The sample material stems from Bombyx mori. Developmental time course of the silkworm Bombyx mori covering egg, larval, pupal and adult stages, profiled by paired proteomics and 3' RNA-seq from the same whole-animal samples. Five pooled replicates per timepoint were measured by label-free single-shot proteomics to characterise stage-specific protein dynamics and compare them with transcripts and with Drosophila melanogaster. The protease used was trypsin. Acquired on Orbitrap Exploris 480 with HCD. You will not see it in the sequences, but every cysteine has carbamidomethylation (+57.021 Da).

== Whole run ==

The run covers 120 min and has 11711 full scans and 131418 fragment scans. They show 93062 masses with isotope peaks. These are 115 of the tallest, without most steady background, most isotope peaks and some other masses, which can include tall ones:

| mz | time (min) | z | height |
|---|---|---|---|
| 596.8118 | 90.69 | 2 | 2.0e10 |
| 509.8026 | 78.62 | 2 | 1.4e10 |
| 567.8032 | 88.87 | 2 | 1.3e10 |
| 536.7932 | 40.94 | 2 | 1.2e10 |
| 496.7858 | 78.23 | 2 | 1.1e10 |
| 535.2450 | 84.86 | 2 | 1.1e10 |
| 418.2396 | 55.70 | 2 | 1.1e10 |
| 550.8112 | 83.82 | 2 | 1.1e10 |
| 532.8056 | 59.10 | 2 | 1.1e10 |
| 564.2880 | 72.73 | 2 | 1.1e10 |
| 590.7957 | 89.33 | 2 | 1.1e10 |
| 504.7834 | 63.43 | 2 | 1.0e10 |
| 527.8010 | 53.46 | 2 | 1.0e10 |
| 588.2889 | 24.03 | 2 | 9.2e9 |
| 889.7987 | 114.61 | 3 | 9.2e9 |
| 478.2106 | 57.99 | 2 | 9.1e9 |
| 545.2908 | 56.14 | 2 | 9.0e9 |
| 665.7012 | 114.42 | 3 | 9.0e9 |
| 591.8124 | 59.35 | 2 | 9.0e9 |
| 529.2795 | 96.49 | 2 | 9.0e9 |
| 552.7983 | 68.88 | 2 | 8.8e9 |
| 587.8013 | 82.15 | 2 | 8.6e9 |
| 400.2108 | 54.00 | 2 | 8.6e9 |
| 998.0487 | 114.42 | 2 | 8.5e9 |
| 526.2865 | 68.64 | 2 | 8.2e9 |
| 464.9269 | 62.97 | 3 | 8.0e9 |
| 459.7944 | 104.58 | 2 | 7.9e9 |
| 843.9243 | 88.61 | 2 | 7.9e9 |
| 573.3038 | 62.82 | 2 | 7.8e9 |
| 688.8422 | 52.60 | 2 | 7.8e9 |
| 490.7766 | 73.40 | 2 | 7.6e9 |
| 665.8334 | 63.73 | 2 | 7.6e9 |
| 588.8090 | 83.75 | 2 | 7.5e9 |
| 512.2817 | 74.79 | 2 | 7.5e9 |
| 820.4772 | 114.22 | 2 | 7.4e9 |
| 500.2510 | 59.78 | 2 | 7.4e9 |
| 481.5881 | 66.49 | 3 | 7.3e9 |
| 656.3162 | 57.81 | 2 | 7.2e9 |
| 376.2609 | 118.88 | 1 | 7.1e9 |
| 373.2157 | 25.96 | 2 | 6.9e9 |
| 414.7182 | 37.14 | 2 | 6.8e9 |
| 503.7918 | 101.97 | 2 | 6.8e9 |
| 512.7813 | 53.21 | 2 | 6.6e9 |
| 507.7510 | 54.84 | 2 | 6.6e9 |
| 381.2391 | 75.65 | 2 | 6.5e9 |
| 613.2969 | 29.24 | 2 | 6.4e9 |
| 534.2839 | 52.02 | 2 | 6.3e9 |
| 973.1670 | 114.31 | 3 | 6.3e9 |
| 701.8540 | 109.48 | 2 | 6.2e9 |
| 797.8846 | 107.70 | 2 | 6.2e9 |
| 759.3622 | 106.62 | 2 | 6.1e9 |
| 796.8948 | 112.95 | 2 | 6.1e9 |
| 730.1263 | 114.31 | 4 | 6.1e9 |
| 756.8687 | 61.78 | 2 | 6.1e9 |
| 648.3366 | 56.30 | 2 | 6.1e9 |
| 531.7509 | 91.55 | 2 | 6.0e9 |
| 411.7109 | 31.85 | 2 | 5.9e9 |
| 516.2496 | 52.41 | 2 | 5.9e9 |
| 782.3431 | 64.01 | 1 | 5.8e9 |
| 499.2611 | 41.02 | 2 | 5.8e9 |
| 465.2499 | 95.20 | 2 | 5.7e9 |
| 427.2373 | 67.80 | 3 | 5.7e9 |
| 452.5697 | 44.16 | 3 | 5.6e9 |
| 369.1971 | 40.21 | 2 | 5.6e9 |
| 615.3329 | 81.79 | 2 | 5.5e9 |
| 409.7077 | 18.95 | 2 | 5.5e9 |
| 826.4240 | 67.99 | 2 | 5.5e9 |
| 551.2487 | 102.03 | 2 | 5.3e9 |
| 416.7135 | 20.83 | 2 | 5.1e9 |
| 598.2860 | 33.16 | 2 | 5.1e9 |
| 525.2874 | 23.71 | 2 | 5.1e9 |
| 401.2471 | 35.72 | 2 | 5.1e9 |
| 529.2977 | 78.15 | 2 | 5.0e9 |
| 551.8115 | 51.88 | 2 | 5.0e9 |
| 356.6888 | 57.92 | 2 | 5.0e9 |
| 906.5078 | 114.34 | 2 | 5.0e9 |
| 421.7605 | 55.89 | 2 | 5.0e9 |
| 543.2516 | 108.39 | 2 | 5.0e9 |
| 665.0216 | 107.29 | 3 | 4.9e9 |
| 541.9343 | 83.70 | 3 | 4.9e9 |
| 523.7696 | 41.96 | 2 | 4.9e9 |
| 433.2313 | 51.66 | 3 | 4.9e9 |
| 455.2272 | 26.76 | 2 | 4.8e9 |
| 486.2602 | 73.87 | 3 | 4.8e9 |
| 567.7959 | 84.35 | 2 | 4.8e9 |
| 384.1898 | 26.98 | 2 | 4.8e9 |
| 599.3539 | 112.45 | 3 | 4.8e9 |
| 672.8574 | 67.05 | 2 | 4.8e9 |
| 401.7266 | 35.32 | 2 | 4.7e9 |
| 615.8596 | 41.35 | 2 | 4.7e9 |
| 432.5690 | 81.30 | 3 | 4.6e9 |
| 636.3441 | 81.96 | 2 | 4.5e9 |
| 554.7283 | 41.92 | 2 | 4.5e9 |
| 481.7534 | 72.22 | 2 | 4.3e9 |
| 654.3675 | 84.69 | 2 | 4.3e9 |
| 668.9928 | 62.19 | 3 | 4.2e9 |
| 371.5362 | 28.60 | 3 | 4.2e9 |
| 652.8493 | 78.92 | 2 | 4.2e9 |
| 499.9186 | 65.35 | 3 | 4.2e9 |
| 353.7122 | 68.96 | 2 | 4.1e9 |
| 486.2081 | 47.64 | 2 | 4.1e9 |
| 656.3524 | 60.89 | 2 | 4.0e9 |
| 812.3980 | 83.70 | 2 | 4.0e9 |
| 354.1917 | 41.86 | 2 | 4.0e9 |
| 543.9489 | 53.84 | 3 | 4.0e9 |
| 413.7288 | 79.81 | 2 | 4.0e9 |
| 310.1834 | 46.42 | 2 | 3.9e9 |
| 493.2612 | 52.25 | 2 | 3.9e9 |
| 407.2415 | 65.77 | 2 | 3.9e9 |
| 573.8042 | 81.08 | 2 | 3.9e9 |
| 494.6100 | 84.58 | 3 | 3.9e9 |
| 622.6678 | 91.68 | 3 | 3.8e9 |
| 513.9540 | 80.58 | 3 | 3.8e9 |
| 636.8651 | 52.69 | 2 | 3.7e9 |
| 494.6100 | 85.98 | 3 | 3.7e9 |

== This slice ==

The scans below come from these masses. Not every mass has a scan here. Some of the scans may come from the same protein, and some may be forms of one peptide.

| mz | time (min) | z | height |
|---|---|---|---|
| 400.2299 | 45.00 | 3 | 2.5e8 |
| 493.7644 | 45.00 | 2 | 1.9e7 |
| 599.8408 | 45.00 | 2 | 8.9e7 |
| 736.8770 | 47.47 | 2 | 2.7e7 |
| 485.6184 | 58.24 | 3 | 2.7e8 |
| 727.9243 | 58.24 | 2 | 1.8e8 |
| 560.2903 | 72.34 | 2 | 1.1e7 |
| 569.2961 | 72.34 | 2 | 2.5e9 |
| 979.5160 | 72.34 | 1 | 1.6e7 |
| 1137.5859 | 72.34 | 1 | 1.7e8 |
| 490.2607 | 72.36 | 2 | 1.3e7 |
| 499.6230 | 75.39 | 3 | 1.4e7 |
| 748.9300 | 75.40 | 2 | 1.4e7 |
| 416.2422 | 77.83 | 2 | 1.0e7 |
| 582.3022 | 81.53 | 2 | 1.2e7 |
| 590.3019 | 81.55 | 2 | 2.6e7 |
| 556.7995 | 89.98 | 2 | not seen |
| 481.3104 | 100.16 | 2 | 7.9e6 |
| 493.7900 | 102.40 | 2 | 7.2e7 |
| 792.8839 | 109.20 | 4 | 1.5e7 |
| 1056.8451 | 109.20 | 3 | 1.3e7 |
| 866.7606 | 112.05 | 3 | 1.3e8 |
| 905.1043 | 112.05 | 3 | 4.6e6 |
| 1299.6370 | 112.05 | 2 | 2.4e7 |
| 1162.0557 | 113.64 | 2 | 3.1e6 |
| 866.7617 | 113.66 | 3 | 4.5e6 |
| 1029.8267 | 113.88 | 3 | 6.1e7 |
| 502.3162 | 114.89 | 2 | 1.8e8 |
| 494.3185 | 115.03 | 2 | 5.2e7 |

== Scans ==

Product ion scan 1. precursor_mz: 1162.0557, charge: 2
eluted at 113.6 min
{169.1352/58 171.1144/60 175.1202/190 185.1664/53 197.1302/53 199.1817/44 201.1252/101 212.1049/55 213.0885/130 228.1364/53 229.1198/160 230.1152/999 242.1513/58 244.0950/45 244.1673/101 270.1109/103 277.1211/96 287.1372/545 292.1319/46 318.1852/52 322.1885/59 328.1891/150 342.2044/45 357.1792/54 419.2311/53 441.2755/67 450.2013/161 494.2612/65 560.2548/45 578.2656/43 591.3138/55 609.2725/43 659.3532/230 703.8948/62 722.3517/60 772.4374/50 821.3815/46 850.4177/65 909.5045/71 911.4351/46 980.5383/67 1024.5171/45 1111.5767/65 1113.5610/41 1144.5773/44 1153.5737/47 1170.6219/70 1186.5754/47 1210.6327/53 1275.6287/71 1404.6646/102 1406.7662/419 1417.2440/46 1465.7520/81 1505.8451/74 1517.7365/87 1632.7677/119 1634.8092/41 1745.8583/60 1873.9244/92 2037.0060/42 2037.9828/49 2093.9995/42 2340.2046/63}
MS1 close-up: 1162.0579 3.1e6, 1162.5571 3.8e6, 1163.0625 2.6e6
Peak annotations:
171.1144,b2
201.1252,internal ID-CO
212.1049,y2-H2O
213.0885,y2-NH3
229.1198,internal ID
230.1152,y2
242.1513,internal LQ
244.0950,internal NE
270.1109,y3-NH3
277.1211,internal FE
287.1372,y3
292.1319,internal QY
318.1852,b3
342.2044,internal IDL
357.1792,internal NEI
450.2013,y4
578.2656,y5
911.4351,b8
1024.5171,b9
1275.6287,b11
1404.6646,b12
1517.7365,b13
1632.7677,b14
1745.8583,b15
1873.9244,b16
2037.0060,b17
2093.9995,b18
Likeliest peptide: GIFEFTDTIHNEIDLQYGPN (near certain)

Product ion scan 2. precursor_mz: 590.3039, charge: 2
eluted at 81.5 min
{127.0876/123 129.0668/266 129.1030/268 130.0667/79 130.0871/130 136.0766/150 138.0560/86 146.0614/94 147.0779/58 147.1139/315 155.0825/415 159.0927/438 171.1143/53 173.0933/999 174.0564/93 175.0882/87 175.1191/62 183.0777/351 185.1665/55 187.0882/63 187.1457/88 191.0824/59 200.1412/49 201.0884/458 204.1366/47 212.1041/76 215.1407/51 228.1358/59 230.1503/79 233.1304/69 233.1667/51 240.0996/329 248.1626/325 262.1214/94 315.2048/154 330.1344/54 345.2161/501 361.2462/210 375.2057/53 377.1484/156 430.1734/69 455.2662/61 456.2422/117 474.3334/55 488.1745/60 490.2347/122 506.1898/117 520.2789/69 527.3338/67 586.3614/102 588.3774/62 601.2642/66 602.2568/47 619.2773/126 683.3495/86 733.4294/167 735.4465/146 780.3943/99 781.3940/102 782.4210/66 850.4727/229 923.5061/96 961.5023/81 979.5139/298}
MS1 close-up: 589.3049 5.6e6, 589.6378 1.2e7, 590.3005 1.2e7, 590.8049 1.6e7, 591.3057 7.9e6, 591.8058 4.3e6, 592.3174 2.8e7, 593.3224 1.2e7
Peak annotations:
129.1030,y1-H2O
130.0871,y1-NH3
147.1139,y1
173.0933,a2
183.0777,b2-H2O
201.0884,b2
230.1503,y2-H2O
248.1626,y2
330.1344,b3
361.2462,y3
375.2057,internal FNI
377.1484,internal DFN
474.3334,y4
490.2347,internal DFNI
506.1898,internal EDFN
588.3774,y5
735.4465,y6
850.4727,y7
961.5023,y8-H2O
979.5139,y8
Likeliest peptide: (+42.01)-SAEDFNIITK (likely)

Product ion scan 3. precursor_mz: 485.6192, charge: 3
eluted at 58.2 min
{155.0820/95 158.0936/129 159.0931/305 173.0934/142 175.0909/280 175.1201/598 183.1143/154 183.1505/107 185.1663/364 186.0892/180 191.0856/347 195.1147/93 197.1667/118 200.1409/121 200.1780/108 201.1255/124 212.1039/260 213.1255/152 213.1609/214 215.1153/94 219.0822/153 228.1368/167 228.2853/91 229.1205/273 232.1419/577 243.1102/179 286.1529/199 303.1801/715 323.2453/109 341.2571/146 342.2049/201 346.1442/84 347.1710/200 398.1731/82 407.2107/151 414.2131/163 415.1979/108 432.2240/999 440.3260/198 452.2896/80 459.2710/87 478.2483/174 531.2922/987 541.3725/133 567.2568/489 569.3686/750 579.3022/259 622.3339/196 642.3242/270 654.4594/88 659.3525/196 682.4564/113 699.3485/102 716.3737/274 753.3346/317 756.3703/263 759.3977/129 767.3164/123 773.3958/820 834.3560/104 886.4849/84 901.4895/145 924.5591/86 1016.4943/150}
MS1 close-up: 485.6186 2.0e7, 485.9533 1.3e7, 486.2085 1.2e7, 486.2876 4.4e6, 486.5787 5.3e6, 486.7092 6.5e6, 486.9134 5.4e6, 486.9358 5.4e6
Peak annotations:
158.0936,y1-NH3
175.1201,y1
185.1663,internal VI-CO
186.0892,internal GQ
200.1409,internal QV-CO
200.1780,a2
201.1255,internal VE-CO
213.1609,internal VI
228.1368,internal QV
229.1205,internal VE
243.1102,internal GGQ
286.1529,y2-NH3
303.1801,y2
323.2453,b3-H2O
341.2571,b3
342.2049,internal IVE
414.2131,y3-H2O
415.1979,y3-NH3
432.2240,y3
440.3260,b4
531.2922,y4
541.3725,a5
569.3686,b5
642.3242,y5-NH3
654.4594,a6
659.3525,y5
682.4564,b6
699.3485,y6-NH3
716.3737,y6
756.3703,y7-NH3
773.3958,y7
886.4849,y8
924.5591,b9
Likeliest peptide: KVIVEIGGQVEQR (near certain)

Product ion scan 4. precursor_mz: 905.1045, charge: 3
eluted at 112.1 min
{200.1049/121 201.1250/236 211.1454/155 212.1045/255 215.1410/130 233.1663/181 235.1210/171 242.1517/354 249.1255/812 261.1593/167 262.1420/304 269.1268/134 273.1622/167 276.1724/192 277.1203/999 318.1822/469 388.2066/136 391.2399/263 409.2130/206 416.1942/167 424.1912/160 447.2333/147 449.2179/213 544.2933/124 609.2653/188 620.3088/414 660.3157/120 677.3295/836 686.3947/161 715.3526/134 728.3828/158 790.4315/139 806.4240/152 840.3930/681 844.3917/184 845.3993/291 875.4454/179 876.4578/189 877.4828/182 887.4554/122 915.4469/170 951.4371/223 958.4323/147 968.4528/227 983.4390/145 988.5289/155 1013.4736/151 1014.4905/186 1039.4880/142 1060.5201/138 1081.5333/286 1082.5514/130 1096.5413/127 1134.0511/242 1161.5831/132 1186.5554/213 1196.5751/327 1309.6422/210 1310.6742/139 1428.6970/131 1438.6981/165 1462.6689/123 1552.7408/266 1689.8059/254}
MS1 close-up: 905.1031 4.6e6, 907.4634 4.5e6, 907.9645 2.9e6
Against scan 1, this peptide measures about 390.19 Da heavier. The peaks in common include that scan's b3. Shifted by that mass: scan 1's y2 to 620.3088 (y5 here), y3 to 677.3295 (y6 here), y4 to 840.3930 (y7 here), y5 to 968.4528 (y8 here).
Peak annotations:
262.1420,y2
269.1268,internal GPN
318.1822,b3
409.2130,y3
416.1942,internal GPNF
424.1912,internal FEF
447.2333,b4
620.3088,y5
660.3157,y6-NH3
677.3295,y6
840.3930,y7
845.3993,y14^2
951.4371,y8-NH3
968.4528,y8
1060.5201,y18^2
1081.5333,y9
1134.0511,y19^2
1161.5831,b10
1196.5751,y10
1309.6422,y11
1438.6981,y12
1552.7408,y13
1689.8059,y14
Likeliest peptide: GIFEFTDTIHNEIDLQYGPNFKD (near certain)

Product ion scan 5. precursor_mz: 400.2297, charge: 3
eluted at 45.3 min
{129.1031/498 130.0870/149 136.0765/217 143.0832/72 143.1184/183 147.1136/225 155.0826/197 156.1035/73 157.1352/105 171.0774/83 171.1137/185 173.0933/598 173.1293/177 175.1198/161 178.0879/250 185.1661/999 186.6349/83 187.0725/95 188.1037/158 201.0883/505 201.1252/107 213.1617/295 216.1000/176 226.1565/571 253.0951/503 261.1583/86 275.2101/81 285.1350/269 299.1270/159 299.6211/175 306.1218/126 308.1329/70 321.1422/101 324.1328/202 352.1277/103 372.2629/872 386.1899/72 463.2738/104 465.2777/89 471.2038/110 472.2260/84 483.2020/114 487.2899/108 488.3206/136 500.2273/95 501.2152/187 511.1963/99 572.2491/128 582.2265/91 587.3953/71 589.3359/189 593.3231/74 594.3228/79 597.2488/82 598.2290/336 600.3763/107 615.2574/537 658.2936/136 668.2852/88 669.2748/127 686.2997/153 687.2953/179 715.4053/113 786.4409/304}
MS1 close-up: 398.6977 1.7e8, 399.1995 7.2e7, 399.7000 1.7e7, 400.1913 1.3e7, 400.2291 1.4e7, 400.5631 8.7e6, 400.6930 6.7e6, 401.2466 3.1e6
Peak annotations:
129.1031,y1-H2O
130.0870,y1-NH3
147.1136,y1
185.1661,a2
186.6349,y3^2
213.1617,b2
275.2101,y2
372.2629,y3
487.2899,y4
600.3763,y5
715.4053,y6
786.4409,y7
Likeliest peptide: IVAEADIDPKK (near certain)

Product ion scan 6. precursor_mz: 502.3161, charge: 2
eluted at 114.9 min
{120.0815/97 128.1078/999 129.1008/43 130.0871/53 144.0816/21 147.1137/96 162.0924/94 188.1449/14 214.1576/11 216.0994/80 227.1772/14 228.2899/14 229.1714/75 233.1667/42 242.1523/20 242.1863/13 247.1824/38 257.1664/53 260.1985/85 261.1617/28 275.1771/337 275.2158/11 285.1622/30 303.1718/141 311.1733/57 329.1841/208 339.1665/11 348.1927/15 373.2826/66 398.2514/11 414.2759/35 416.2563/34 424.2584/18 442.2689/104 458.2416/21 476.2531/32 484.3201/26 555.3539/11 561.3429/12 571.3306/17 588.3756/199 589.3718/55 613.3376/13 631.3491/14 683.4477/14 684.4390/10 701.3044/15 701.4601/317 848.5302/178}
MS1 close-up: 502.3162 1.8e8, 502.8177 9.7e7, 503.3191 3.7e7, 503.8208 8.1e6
Peak annotations:
120.0815,F immonium
128.1078,a1
130.0871,y1-NH3
147.1137,y1
214.1576,internal QL-CO
216.0994,internal SQ
227.1772,internal LL
233.1667,internal FL-CO
242.1523,internal QL
242.1863,y2-H2O
260.1985,y2
261.1617,internal FL
275.1771,a2
285.1622,b2-H2O
303.1718,b2
311.1733,internal LSQ-H2O
329.1841,internal LSQ
348.1927,internal FLS
373.2826,y3
416.2563,b3
442.2689,internal LSQL
476.2531,internal FLSQ
484.3201,y4-NH3
588.3756,y5
613.3376,b5-H2O
631.3491,b5
683.4477,y6-H2O
684.4390,y6-NH3
701.4601,y6
848.5302,y7
Likeliest peptide: (+42.01)-IFLSQLLK (very likely)

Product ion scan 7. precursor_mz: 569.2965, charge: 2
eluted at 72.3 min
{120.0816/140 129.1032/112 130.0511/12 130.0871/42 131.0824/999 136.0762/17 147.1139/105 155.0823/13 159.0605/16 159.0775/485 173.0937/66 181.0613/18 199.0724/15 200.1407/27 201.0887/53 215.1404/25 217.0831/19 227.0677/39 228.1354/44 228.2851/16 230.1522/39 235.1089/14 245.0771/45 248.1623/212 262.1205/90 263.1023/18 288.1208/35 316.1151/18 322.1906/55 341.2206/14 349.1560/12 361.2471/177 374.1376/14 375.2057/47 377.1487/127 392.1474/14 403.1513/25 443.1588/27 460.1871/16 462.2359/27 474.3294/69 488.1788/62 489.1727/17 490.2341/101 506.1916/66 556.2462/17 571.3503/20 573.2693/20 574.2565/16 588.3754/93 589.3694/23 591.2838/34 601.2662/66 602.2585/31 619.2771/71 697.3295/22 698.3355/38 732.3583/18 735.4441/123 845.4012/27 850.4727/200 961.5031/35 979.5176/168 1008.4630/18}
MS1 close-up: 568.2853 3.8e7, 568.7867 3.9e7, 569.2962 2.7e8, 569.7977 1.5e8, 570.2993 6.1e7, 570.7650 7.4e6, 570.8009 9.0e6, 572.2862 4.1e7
Peak annotations:
120.0816,F immonium
129.1032,y1-H2O
130.0871,y1-NH3
131.0824,a2
147.1139,y1
159.0775,b2
173.0937,internal AE-CO
200.1407,internal NI-CO
201.0887,internal AE
215.1404,internal IT
217.0831,internal ED-CO
227.0677,internal ED-H2O
228.1354,internal NI
230.1522,y2-H2O
235.1089,internal DF-CO
245.0771,internal ED
248.1623,y2
262.1205,internal FN
263.1023,internal DF
288.1208,b3
316.1151,internal AED
341.2206,internal NII
361.2471,y3
374.1376,internal EDF-H2O
375.2057,internal FNI
377.1487,internal DFN
392.1474,internal EDF
403.1513,b4
474.3294,y4
490.2341,internal DFNI
506.1916,internal EDFN
571.3503,y5-NH3
588.3754,y5
735.4441,y6
850.4727,y7
961.5031,y8-H2O
979.5176,y8
Likeliest peptide: SAEDFNIITK (near certain)

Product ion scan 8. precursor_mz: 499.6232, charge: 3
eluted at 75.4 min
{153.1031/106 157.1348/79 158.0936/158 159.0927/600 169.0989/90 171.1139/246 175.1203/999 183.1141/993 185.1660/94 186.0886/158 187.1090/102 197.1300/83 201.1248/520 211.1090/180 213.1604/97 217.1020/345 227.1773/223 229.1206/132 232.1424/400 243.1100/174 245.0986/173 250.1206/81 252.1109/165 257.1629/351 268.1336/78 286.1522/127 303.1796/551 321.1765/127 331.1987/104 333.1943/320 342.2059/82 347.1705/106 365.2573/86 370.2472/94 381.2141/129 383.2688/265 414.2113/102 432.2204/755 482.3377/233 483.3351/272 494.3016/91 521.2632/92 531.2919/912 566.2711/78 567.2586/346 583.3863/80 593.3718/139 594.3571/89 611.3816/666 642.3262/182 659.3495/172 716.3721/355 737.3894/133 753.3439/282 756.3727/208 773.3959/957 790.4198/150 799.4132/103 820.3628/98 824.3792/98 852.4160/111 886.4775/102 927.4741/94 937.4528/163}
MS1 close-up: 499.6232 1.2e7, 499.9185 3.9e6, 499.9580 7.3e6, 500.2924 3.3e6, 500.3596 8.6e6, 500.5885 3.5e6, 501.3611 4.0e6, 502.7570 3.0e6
Relative to scan 3, this peptide measures about 42.01 Da heavier. The peaks in common include that scan's y1, y2, y3, y4, y5, y6, y7 and y8. Shifted by that mass: that scan's b3 to 383.2688, b4 to 482.3377, b5 to 611.3816.
Peak annotations:
158.0936,y1-NH3
171.1139,b1
175.1203,y1
185.1660,internal VI-CO
186.0886,internal GQ
201.1248,internal VE-CO
211.1090,internal VE-H2O
213.1604,internal VI
229.1206,internal VE
243.1100,internal GGQ
286.1522,y2-NH3
303.1796,y2
321.1765,y5-H2O^2
342.2059,internal IVE
365.2573,b3-H2O
383.2688,b3
414.2113,y3-H2O
432.2204,y3
482.3377,b4
531.2919,y4
583.3863,a5
593.3718,b5-H2O
594.3571,b5-NH3
611.3816,b5
642.3262,y5-NH3
659.3495,y5
716.3721,y6
756.3727,y7-NH3
773.3959,y7
886.4775,y8
Likeliest peptide: (+42.01)-KVIVEIGGQVEQR (very likely)

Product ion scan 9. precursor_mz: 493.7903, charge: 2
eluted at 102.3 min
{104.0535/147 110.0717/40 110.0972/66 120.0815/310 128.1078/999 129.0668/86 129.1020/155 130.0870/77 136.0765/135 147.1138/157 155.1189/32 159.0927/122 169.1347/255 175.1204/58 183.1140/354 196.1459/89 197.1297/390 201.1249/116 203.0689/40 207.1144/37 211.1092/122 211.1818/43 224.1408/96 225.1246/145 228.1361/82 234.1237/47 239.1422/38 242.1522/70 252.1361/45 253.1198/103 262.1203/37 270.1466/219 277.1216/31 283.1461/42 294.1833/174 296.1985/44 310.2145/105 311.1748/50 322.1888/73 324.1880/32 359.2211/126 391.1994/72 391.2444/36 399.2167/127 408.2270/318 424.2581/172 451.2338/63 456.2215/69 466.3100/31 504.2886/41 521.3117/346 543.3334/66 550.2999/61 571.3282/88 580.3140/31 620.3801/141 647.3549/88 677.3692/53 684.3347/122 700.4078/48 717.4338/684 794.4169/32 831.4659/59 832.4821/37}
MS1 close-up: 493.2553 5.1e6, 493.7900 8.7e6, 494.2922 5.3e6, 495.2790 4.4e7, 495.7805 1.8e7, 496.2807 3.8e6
Peak annotations:
120.0815,F immonium
128.1078,a1
129.1020,y1-H2O
130.0870,y1-NH3
147.1138,y1
169.1347,internal PV-CO
197.1297,internal PV
228.1361,internal IN
234.1237,internal NF-CO
242.1522,a2
252.1361,b2-H2O
253.1198,b2-NH3
262.1203,internal NF
270.1466,b2
294.1833,y2
310.2145,internal PVI
311.1748,internal NPV
359.2211,y6^2
391.1994,y3-NH3
408.2270,y3
424.2581,internal NPVI
504.2886,y4-NH3
521.3117,y4
571.3282,internal PVINF
620.3801,y5
700.4078,y6-NH3
717.4338,y6
Likeliest peptide: (+42.01)-LNPVINFK (likely)

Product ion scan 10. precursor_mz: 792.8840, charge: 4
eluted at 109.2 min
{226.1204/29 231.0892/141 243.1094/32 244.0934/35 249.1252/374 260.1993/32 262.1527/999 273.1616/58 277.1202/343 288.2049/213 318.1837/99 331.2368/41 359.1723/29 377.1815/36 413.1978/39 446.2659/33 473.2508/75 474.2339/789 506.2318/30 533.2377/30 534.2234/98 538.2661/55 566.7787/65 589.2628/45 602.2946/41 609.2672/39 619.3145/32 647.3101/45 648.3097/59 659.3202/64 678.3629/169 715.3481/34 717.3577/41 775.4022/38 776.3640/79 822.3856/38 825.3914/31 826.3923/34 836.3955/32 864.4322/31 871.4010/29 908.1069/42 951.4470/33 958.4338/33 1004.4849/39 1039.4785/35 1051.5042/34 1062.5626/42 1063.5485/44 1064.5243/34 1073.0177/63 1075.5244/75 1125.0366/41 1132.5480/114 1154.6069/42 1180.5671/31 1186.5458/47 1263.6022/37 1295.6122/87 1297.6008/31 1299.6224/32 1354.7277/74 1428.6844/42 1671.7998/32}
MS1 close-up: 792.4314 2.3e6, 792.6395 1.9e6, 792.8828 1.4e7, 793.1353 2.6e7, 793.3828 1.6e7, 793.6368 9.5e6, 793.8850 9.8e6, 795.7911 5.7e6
Against scan 4, this peptide measures about 455.22 Da heavier. Recurring here: that scan's b3. Moved by the same mass: that scan's y2 to 717.3577 (y6 here), y3 to 864.4322 (y7 here), y5 to 1075.5244 (y9 here), y6 to 1132.5480 (y10 here), y7 to 1295.6122 (y11 here).
Peak annotations:
244.0934,internal NE
249.1252,internal FT
262.1527,y2
277.1202,internal FE
318.1837,b3
359.1723,y3-H2O
377.1815,y3
474.2339,y4
538.2661,y9^2
566.7787,y10^2
589.2628,y5
602.2946,internal PNFKD
648.3097,y11^2
717.3577,y6
825.3914,y21^3
826.3923,y14^2
864.4322,y7
908.1069,y23^3
1004.4849,y17^2
1073.0177,y18^2
1075.5244,y9
1132.5480,y10
1295.6122,y11
Likeliest peptide: GIFEFTDTIHNEIDLQYGPNFKDPN(+0.98)SR (near certain)

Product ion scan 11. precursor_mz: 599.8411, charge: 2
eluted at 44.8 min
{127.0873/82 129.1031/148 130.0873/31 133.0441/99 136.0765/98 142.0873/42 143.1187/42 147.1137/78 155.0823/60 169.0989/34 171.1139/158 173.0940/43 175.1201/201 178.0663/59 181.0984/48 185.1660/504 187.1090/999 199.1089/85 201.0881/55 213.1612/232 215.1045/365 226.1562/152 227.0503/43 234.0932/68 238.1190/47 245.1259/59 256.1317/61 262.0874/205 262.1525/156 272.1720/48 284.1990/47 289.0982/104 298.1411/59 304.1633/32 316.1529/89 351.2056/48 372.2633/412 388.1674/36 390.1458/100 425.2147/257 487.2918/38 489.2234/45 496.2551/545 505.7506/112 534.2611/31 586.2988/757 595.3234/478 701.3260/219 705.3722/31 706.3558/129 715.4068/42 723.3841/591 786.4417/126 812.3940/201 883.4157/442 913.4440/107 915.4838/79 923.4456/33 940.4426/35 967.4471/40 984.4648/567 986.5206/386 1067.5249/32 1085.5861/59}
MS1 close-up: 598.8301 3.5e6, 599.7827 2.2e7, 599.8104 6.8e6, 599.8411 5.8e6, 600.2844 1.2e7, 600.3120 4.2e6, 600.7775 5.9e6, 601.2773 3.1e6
Same neutral mass as scan 5, in a different charge state and at about the same time. Recurring here: that scan's b2, y1, y3, y4, y6 and y7.
Peak annotations:
129.1031,y1-H2O
130.0873,y1-NH3
147.1137,y1
185.1660,a2
213.1612,b2
284.1990,b3
372.2633,y3
487.2918,y4
715.4068,y6
786.4417,y7
915.4838,y8
986.5206,y9
1085.5861,y10
Likeliest peptide: IVAEADIDPKK (near certain)
Looks chimeric with: DVTCQVAYSR [z=2] - y1 175.1201, b2 215.1045, y2 262.1525, b3 316.1529, y3 425.2147, y4 496.2551, y5 595.3234, y6 723.3841, y7 883.4157, y8 984.4648

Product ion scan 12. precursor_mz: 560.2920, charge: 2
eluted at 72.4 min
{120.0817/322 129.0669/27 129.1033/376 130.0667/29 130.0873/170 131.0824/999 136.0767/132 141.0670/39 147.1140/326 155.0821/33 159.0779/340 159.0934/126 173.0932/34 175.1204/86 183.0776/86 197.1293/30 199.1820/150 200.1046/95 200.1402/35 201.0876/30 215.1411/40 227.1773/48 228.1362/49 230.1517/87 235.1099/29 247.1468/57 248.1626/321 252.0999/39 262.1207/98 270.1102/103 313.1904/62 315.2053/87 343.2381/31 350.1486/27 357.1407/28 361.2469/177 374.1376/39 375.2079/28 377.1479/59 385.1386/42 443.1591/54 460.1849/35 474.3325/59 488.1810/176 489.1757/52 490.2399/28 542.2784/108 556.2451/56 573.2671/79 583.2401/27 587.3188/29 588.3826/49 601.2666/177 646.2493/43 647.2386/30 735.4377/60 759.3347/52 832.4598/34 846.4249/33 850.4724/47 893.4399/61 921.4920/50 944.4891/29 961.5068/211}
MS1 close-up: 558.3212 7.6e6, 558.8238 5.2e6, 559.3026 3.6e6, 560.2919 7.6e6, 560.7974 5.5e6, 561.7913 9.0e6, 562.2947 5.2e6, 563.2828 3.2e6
Against scan 7, the neutral mass is about 18.01 Da lighter. The peaks in common include that scan's b2, y1, y2, y3, y4 and y7. Moved by the same mass: scan 7's b3 to 270.1102, b4 to 385.1386, y8 to 961.5068.
Peak annotations:
120.0817,F immonium
129.1033,y1-H2O
130.0873,y1-NH3
131.0824,a2
141.0670,b2-H2O
147.1140,y1
155.0821,internal AE(-18.01)-CO
159.0779,b2
183.0776,internal AE(-18.01)
197.1293,internal IT-H2O
199.1820,internal II-CO
200.1402,internal NI-CO
215.1411,internal IT
227.1773,internal II
228.1362,internal NI
230.1517,y2-H2O
248.1626,y2
252.0999,b3-H2O
262.1207,internal FN
270.1102,b3
343.2381,y3-H2O
357.1407,a4
361.2469,y3
374.1376,internal E(-18.01)DF
375.2079,internal FNI
377.1479,internal DFN
385.1386,b4
474.3325,y4
488.1810,internal E(-18.01)DFN
646.2493,b6
759.3347,b7
832.4598,y7-H2O
850.4724,y7
961.5068,y8
Likeliest peptide: SAE(-18.01)DFNIITK (very likely)

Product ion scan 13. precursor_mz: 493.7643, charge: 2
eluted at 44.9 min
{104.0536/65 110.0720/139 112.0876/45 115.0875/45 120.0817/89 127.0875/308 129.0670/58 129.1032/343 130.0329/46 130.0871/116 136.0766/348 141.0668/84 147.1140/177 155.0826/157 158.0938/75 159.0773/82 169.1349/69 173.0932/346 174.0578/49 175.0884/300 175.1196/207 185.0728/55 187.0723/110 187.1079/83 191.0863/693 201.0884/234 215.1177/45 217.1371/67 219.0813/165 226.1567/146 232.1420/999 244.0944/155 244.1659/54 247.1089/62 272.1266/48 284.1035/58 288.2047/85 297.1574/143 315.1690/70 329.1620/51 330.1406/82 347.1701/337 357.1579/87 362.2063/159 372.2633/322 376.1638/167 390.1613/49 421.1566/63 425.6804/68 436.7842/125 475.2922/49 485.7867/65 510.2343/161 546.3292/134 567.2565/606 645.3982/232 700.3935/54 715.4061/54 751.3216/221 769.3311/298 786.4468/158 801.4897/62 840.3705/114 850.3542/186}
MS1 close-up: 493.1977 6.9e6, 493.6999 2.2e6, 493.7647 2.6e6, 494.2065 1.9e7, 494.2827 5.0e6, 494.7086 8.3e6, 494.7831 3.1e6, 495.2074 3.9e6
Peak annotations:
129.1032,y1-H2O
130.0871,y1-NH3
147.1140,y1
173.0932,a2
201.0884,b2
272.1266,b3
372.2633,y3
715.4061,y6
786.4468,y7
Likeliest peptide: AEADIDPKK (toss-up)

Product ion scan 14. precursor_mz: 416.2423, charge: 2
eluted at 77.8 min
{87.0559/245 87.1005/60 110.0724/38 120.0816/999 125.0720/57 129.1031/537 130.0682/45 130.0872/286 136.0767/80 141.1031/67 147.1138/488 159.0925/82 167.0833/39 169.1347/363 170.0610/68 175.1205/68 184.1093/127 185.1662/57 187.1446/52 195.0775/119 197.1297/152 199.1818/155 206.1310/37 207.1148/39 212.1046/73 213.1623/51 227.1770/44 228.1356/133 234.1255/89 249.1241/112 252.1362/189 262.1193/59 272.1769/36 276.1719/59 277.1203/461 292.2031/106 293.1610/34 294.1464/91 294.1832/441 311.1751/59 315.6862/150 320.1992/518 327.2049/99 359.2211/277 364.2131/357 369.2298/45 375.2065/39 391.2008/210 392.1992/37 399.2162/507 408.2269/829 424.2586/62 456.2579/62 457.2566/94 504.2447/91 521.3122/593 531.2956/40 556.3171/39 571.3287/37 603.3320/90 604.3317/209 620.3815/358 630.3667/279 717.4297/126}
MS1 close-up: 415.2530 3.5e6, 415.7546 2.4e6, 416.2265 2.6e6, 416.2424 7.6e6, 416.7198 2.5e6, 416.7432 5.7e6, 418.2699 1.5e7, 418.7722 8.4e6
Peak annotations:
87.0559,a1
120.0816,F immonium
129.1031,y1-H2O
130.0872,y1-NH3
147.1138,y1
169.1347,internal PV-CO
184.1093,a2
185.1662,internal VI-CO
195.0775,b2-NH3
197.1297,internal PV
212.1046,b2
213.1623,internal VI
228.1356,internal IN
234.1255,internal NF-CO
262.1193,internal NF
276.1719,y2-H2O
293.1610,b3-H2O
294.1464,b3-NH3
294.1832,y2
311.1751,b3
327.2049,internal VIN
359.2211,y6^2
375.2065,internal INF
391.2008,y3-NH3
408.2269,y3
424.2586,b4
521.3122,y4
571.3287,internal PVINF
620.3815,y5
717.4297,y6
Likeliest peptide: NPVINFK (near certain)

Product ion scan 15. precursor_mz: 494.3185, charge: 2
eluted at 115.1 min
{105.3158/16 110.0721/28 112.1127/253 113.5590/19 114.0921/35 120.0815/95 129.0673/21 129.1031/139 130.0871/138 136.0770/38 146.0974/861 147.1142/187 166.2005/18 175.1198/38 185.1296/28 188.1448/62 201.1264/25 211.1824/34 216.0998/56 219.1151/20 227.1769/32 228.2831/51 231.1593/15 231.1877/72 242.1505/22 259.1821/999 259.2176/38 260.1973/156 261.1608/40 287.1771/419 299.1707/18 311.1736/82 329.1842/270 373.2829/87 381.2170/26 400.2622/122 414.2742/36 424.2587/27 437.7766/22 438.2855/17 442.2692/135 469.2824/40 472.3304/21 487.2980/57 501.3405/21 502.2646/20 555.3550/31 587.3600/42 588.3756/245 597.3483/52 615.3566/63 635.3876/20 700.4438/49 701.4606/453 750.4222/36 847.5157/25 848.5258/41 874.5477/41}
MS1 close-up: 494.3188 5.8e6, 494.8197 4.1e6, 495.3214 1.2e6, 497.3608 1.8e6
Relative to scan 6, this peptide measures about 16.00 Da lighter. The peaks in common include that scan's y1, y2, y3, y5, y6 and y7. Shifted by that mass: scan 6's b2 to 287.1771, b3 to 400.2622, b5 to 615.3566.
Peak annotations:
112.1127,a1
120.0815,F immonium
129.1031,y1-H2O
130.0871,y1-NH3
147.1142,y1
201.1264,internal LS
216.0998,internal SQ
227.1769,internal LL
242.1505,internal QL
259.1821,a2
260.1973,y2
261.1608,internal FL
287.1771,b2
311.1736,internal LSQ-H2O
329.1842,internal LSQ
373.2829,y3
400.2622,b3
442.2692,internal LSQL
469.2824,b4-H2O
487.2980,b4
501.3405,y4
587.3600,a5
588.3756,y5
597.3483,b5-H2O
615.3566,b5
701.4606,y6
848.5258,y7
Likeliest peptide: (+26.02)-IFLSQLLK (likely)

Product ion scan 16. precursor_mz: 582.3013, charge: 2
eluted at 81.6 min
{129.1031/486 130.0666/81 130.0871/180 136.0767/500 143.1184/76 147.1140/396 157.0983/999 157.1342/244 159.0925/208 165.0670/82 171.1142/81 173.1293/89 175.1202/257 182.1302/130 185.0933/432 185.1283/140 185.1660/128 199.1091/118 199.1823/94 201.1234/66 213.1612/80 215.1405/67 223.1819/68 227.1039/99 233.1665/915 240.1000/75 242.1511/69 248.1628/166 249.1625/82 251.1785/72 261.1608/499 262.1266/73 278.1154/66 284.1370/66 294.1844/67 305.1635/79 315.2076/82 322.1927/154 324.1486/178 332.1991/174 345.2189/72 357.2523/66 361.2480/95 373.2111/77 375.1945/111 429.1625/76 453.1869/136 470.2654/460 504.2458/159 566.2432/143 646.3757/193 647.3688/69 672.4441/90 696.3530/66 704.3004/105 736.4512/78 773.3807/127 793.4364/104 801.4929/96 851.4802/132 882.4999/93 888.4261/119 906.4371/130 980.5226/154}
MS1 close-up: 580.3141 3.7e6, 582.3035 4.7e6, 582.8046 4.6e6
Compared with scan 7, the neutral mass is about 26.01 Da heavier. Shared peaks include scan 7's y1, y2 and y3. Shifted by that mass: that scan's b2 to 185.0933, b4 to 429.1625.
Peak annotations:
129.1031,y1-H2O
130.0871,y1-NH3
147.1140,y1
157.0983,a2
185.0933,b2
248.1628,y2
361.2480,y3
429.1625,b4
Likeliest peptide: (+26.02)-SAEDFNIITK (very likely)

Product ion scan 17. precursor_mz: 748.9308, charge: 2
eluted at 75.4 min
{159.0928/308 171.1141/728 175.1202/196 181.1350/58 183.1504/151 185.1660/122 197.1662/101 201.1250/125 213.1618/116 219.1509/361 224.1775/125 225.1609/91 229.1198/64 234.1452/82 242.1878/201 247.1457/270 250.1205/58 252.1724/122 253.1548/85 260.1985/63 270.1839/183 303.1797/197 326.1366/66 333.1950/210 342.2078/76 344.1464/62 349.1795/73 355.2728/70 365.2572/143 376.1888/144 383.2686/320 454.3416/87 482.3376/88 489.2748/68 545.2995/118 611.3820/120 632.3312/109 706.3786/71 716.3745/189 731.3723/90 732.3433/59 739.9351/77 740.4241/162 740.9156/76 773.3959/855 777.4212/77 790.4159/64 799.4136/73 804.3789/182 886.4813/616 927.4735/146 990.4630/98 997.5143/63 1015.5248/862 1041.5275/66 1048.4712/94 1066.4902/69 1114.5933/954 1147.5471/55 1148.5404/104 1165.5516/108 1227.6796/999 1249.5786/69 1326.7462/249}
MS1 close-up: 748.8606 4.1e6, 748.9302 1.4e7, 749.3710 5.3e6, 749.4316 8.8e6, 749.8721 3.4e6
Same neutral mass as scan 8, at another charge and at about the same time. Shared peaks include scan 8's b3, b4, b5, y1, y2, y6, y7 and y8.
Peak annotations:
171.1141,b1
175.1202,y1
185.1660,internal VI-CO
201.1250,internal VE-CO
213.1618,internal VI
229.1198,internal VE
242.1878,a2
252.1724,b2-H2O
253.1548,b2-NH3
270.1839,b2
303.1797,y2
342.2078,internal IVE
355.2728,a3
365.2572,b3-H2O
383.2686,b3
454.3416,a4
482.3376,b4
611.3820,b5
716.3745,y6
740.4241,precursor-NH3^2
773.3959,y7
886.4813,y8
997.5143,y9-H2O
1015.5248,y9
1114.5933,y10
1227.6796,y11
1326.7462,y12
Likeliest peptide: (+42.01)-KVIVEIGGQVEQR (very likely)

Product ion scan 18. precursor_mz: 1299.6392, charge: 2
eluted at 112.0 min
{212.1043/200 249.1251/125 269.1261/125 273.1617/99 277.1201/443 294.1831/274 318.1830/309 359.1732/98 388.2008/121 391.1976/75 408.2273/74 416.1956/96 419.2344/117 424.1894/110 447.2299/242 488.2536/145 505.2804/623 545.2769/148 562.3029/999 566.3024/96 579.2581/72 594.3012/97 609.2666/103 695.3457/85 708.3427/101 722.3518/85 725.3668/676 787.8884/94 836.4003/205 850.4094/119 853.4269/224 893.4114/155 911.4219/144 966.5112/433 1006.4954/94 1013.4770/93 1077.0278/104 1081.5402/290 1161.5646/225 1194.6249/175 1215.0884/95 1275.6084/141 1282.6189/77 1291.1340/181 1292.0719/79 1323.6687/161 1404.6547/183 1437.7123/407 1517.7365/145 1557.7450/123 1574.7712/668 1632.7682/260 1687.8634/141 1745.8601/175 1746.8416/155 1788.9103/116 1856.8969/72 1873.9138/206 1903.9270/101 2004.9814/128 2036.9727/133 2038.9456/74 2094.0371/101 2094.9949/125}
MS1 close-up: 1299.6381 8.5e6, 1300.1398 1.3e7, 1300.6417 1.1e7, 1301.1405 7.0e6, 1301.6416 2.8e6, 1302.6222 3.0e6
Compared with scan 4, this peptide measures about 115.03 Da lighter. Shared peaks include scan 4's b3, b4 and b10. Shifted by that mass: that scan's y3 to 294.1831 (y2 here), y5 to 505.2804 (y4 here), y6 to 562.3029 (y5 here), y7 to 725.3668 (y6 here), y8 to 853.4269 (y7 here).
Peak annotations:
212.1043,internal PN
249.1251,internal FT
269.1261,internal GPN
277.1201,internal FE
294.1831,y2
318.1830,b3
359.1732,internal PNF
391.1976,y3-NH3
408.2273,y3
416.1956,internal GPNF
419.2344,a4
424.1894,internal FEF
447.2299,b4
488.2536,y4-NH3
505.2804,y4
545.2769,y5-NH3
562.3029,y5
566.3024,a5
594.3012,b5
695.3457,b6
708.3427,y6-NH3
725.3668,y6
787.8884,y13^2
836.4003,y7-NH3
853.4269,y7
893.4114,b8-H2O
911.4219,b8
966.5112,y8
1006.4954,b9-H2O
1081.5402,y9
1161.5646,b10
1194.6249,y10
1275.6084,b11
1291.1340,precursor-NH3^2
1323.6687,y11
1404.6547,b12
1437.7123,y12
1517.7365,b13
1557.7450,y13-NH3
1574.7712,y13
1632.7682,b14
1687.8634,y14
1745.8601,b15
1788.9103,y15
1856.8969,b16-NH3
1873.9138,b16
1903.9270,y16
2004.9814,y17
2036.9727,b17
Likeliest peptide: GIFEFTDTIHNEIDLQYGPNFK (near certain)

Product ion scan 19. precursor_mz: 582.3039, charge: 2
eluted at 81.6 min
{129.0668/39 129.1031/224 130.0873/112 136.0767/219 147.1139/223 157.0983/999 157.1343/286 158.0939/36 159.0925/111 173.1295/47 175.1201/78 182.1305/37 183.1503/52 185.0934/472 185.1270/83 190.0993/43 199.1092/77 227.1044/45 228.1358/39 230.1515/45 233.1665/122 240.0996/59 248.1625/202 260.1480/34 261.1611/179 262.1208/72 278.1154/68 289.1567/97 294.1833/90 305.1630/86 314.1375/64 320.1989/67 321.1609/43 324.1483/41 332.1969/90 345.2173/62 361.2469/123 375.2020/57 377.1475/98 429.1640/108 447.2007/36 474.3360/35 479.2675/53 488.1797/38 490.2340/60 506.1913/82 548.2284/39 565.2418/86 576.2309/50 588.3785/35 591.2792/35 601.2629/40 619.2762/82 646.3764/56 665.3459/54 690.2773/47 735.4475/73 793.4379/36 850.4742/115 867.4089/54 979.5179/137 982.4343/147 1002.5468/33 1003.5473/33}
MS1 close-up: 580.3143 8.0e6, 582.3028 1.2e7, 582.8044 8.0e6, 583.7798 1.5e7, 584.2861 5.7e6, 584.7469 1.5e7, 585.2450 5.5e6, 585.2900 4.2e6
Same precursor as scan 16 and at about the same time. The peaks in common include scan 16's b2, b4, y1, y2 and y3.
Peak annotations:
129.1031,y1-H2O
130.0873,y1-NH3
147.1139,y1
157.0983,a2
185.0934,b2
228.1358,internal NI
230.1515,y2-H2O
248.1625,y2
262.1208,internal FN
314.1375,b3
361.2469,y3
377.1475,internal DFN
429.1640,b4
474.3360,y4
490.2340,internal DFNI
506.1913,internal EDFN
576.2309,b5
588.3785,y5
690.2773,b6
735.4475,y6
850.4742,y7
979.5179,y8
Likeliest peptide: (+26.02)-SAEDFNIITK (very likely)

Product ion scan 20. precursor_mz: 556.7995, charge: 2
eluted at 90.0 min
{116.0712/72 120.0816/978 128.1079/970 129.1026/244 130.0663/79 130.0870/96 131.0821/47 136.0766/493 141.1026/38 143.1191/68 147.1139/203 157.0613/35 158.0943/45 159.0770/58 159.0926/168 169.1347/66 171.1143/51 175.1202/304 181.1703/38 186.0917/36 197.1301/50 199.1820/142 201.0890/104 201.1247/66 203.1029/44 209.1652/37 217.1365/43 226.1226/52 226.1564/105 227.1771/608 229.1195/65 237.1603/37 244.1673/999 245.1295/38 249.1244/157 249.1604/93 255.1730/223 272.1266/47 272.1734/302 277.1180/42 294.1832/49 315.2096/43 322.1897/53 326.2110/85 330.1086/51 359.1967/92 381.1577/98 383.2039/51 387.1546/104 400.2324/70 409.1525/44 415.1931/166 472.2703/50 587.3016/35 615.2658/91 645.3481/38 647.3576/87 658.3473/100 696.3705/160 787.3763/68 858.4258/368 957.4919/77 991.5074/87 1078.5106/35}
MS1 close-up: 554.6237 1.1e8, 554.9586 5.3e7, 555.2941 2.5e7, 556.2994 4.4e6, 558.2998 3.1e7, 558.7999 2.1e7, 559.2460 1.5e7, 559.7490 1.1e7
Peak annotations:
128.1079,a1
129.1026,y1-H2O
130.0870,y1-NH3
143.1191,internal VA-CO
147.1139,y1
171.1143,internal VA
201.0890,internal AE
201.1247,internal DI-CO
226.1564,y2-H2O
227.1771,a2
229.1195,internal DI
237.1603,b2-H2O
244.1673,y2
255.1730,b2
272.1266,internal AEA
326.2110,b3
359.1967,y3
387.1546,internal AEAD
472.2703,y4
587.3016,y5
658.3473,y6
787.3763,y7
858.4258,y8
957.4919,y9
Likeliest peptide: (+42.01)-IVAEADIDPK (very likely)

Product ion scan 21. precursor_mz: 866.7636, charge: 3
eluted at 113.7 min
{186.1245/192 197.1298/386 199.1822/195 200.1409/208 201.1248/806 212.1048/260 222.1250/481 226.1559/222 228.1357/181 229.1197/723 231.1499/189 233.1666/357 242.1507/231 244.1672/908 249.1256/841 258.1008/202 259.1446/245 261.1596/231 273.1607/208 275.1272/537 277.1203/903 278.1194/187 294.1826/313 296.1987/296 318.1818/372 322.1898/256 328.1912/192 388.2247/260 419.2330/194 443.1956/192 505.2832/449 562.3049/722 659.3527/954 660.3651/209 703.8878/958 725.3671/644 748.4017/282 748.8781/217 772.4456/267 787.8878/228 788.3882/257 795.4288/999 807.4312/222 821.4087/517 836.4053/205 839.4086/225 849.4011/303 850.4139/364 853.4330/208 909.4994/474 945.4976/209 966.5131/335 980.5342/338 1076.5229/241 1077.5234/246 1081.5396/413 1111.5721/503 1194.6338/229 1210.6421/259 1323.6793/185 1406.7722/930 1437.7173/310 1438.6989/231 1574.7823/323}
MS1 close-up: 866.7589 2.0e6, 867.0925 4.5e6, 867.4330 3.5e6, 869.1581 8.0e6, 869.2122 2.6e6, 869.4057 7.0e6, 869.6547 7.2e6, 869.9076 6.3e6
The same neutral mass as scan 18, at another charge, but 2 min later. Shared peaks include that scan's y7, y8, y9, y10, y11, y12, y13 and y13^2.
Peak annotations:
294.1826,y2
318.1818,b3
505.2832,y4
562.3049,y5
725.3671,y6
787.8878,y13^2
788.3882,y13^2 13C
836.4053,y7-NH3
853.4330,y7
966.5131,y8
1076.5229,y18^2
1081.5396,y9
1194.6338,y10
1323.6793,y11
1437.7173,y12
1574.7823,y13
Likeliest peptide: GIFEFTDTIHNEIDLQYGPNFK (near certain)

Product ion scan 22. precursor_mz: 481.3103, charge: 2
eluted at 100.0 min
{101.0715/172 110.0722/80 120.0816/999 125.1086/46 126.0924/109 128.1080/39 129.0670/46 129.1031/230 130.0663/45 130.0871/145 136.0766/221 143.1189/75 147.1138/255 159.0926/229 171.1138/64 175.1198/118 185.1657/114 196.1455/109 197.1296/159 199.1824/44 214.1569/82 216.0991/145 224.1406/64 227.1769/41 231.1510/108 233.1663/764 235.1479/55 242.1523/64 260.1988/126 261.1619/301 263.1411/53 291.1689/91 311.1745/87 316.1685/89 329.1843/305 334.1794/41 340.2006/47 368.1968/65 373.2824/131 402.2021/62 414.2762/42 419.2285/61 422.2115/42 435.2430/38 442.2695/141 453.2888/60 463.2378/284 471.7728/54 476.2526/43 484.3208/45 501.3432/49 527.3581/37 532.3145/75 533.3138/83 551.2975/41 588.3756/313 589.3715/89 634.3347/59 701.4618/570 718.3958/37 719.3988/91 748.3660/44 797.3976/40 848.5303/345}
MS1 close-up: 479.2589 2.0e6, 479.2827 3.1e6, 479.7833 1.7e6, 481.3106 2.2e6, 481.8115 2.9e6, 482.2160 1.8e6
Relative to scan 6, this peptide measures about 42.01 Da lighter. Shared peaks include that scan's y1, y2, y3, y5, y6 and y7. Shifted by that mass: that scan's b2 to 261.1619.
Peak annotations:
101.0715,Q immonium
120.0816,F immonium
129.1031,y1-H2O
130.0871,y1-NH3
147.1138,y1
199.1824,internal LL-CO
214.1569,internal QL-CO
216.0991,internal SQ
227.1769,internal LL
233.1663,a2
242.1523,internal QL
260.1988,y2
261.1619,b2
311.1745,internal LSQ-H2O
329.1843,internal LSQ
373.2824,y3
442.2695,internal LSQL
476.2526,internal FLSQ
484.3208,y4-NH3
501.3432,y4
588.3756,y5
701.4618,y6
848.5303,y7
Likeliest peptide: IFLSQLLK (near certain)

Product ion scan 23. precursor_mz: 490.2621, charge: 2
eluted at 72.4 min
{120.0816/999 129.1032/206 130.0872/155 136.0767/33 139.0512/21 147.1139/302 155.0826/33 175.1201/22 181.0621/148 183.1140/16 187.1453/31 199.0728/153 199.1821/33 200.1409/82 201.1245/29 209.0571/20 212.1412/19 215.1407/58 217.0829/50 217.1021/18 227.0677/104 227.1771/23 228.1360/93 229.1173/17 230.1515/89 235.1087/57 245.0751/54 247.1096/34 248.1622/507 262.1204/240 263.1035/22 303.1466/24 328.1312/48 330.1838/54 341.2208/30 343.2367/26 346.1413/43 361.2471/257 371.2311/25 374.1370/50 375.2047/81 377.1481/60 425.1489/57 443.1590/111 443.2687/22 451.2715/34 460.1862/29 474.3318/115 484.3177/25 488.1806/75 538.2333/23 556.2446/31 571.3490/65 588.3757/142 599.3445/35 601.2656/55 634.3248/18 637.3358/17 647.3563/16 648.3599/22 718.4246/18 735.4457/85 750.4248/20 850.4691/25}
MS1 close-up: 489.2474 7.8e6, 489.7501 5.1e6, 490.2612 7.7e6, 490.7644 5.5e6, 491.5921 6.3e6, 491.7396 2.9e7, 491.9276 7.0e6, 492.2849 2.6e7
Relative to scan 7, this peptide measures about 158.07 Da lighter. The two peak together, so the shorter may have broken off the longer in the ion source. Recurring here: that scan's y1, y2, y3, y4, y5, y6 and y7.
Peak annotations:
120.0816,F immonium
129.1032,y1-H2O
130.0872,y1-NH3
147.1139,y1
187.1453,internal IT-CO
199.1821,internal II-CO
200.1409,internal NI-CO
215.1407,internal IT
217.0829,a2
227.0677,b2-H2O
227.1771,internal II
228.1360,internal NI
230.1515,y2-H2O
235.1087,internal DF-CO
248.1622,y2
262.1204,internal FN
263.1035,internal DF
341.2208,internal NII
343.2367,y3-H2O
361.2471,y3
374.1370,b3-H2O
375.2047,internal FNI
377.1481,internal DFN
474.3318,y4
488.1806,b4-H2O
571.3490,y5-NH3
588.3757,y5
601.2656,b5-H2O
718.4246,y6-NH3
735.4457,y6
850.4691,y7
Likeliest peptide: EDFNIITK (near certain)

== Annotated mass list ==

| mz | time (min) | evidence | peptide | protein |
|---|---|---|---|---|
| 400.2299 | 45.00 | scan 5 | IVAEADIDPKK | Apolipophorins (A0A8R2AKU9) |
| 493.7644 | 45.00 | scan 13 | AEADIDPKK (only a guess) | Apolipophorins (A0A8R2AKU9), if the peptide is right |
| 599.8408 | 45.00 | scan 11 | IVAEADIDPKK | Apolipophorins (A0A8R2AKU9) |
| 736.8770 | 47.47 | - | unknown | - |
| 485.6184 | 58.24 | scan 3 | KVIVEIGGQVEQR | Apolipophorins (A0A8R2AKU9) |
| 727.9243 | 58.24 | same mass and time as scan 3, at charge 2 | KVIVEIGGQVEQR | Apolipophorins (A0A8R2AKU9) |
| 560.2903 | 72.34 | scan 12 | SAE(-18.01)DFNIITK | Apolipophorins (A0A8R2AKU9) |
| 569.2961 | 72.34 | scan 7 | SAEDFNIITK | Apolipophorins (A0A8R2AKU9) |
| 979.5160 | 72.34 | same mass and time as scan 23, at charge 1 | EDFNIITK | Apolipophorins (A0A8R2AKU9) |
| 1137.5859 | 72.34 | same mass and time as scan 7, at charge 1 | SAEDFNIITK | Apolipophorins (A0A8R2AKU9) |
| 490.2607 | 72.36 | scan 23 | EDFNIITK | Apolipophorins (A0A8R2AKU9) |
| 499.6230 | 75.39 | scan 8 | (+42.01)-KVIVEIGGQVEQR | Apolipophorins (A0A8R2AKU9) |
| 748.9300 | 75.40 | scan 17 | (+42.01)-KVIVEIGGQVEQR | Apolipophorins (A0A8R2AKU9) |
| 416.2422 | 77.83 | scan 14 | NPVINFK | Apolipophorins (A0A8R2AKU9) |
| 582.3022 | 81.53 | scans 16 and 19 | (+26.02)-SAEDFNIITK | Apolipophorins (A0A8R2AKU9) |
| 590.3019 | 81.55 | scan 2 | (+42.01)-SAEDFNIITK (uncertain) | Apolipophorins (A0A8R2AKU9), if the peptide is right |
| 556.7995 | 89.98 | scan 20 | (+42.01)-IVAEADIDPK | Apolipophorins (A0A8R2AKU9) |
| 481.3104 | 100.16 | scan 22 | IFLSQLLK | Apolipophorins (A0A8R2AKU9) |
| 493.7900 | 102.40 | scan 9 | (+42.01)-LNPVINFK (uncertain) | Apolipophorins (A0A8R2AKU9), if the peptide is right |
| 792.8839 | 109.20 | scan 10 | GIFEFTDTIHNEIDLQYGPNFKDPN(+0.98)SR | Apolipophorins (A0A8R2AKU9) |
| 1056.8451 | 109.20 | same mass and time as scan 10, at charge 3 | GIFEFTDTIHNEIDLQYGPNFKDPN(+0.98)SR | Apolipophorins (A0A8R2AKU9) |
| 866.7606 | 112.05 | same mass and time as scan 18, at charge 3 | GIFEFTDTIHNEIDLQYGPNFK | Apolipophorins (A0A8R2AKU9) |
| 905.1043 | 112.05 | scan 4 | GIFEFTDTIHNEIDLQYGPNFKD | Apolipophorins (A0A8R2AKU9) |
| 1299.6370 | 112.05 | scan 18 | GIFEFTDTIHNEIDLQYGPNFK | Apolipophorins (A0A8R2AKU9) |
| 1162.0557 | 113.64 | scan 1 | GIFEFTDTIHNEIDLQYGPN | Apolipophorins (A0A8R2AKU9) |
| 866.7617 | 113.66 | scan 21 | GIFEFTDTIHNEIDLQYGPNFK | Apolipophorins (A0A8R2AKU9) |
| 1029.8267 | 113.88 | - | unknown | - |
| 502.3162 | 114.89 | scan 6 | (+42.01)-IFLSQLLK | Apolipophorins (A0A8R2AKU9) |
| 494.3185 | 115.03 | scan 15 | (+26.02)-IFLSQLLK (uncertain) | Apolipophorins (A0A8R2AKU9), if the peptide is right |

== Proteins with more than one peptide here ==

- Scans 1, 3, 4, 5, 6, 7, 8, 10, 11, 12, 14, 16, 17, 18, 19, 20, 21, 22 and 23: 11 peptides of Apolipophorins (A0A8R2AKU9). These scans cover residues 1195-1201, 1204-1238, 1243-1252 and 1264-1286 of its 3314 residues. Scans 2, 9, 13 and 15 may belong here too.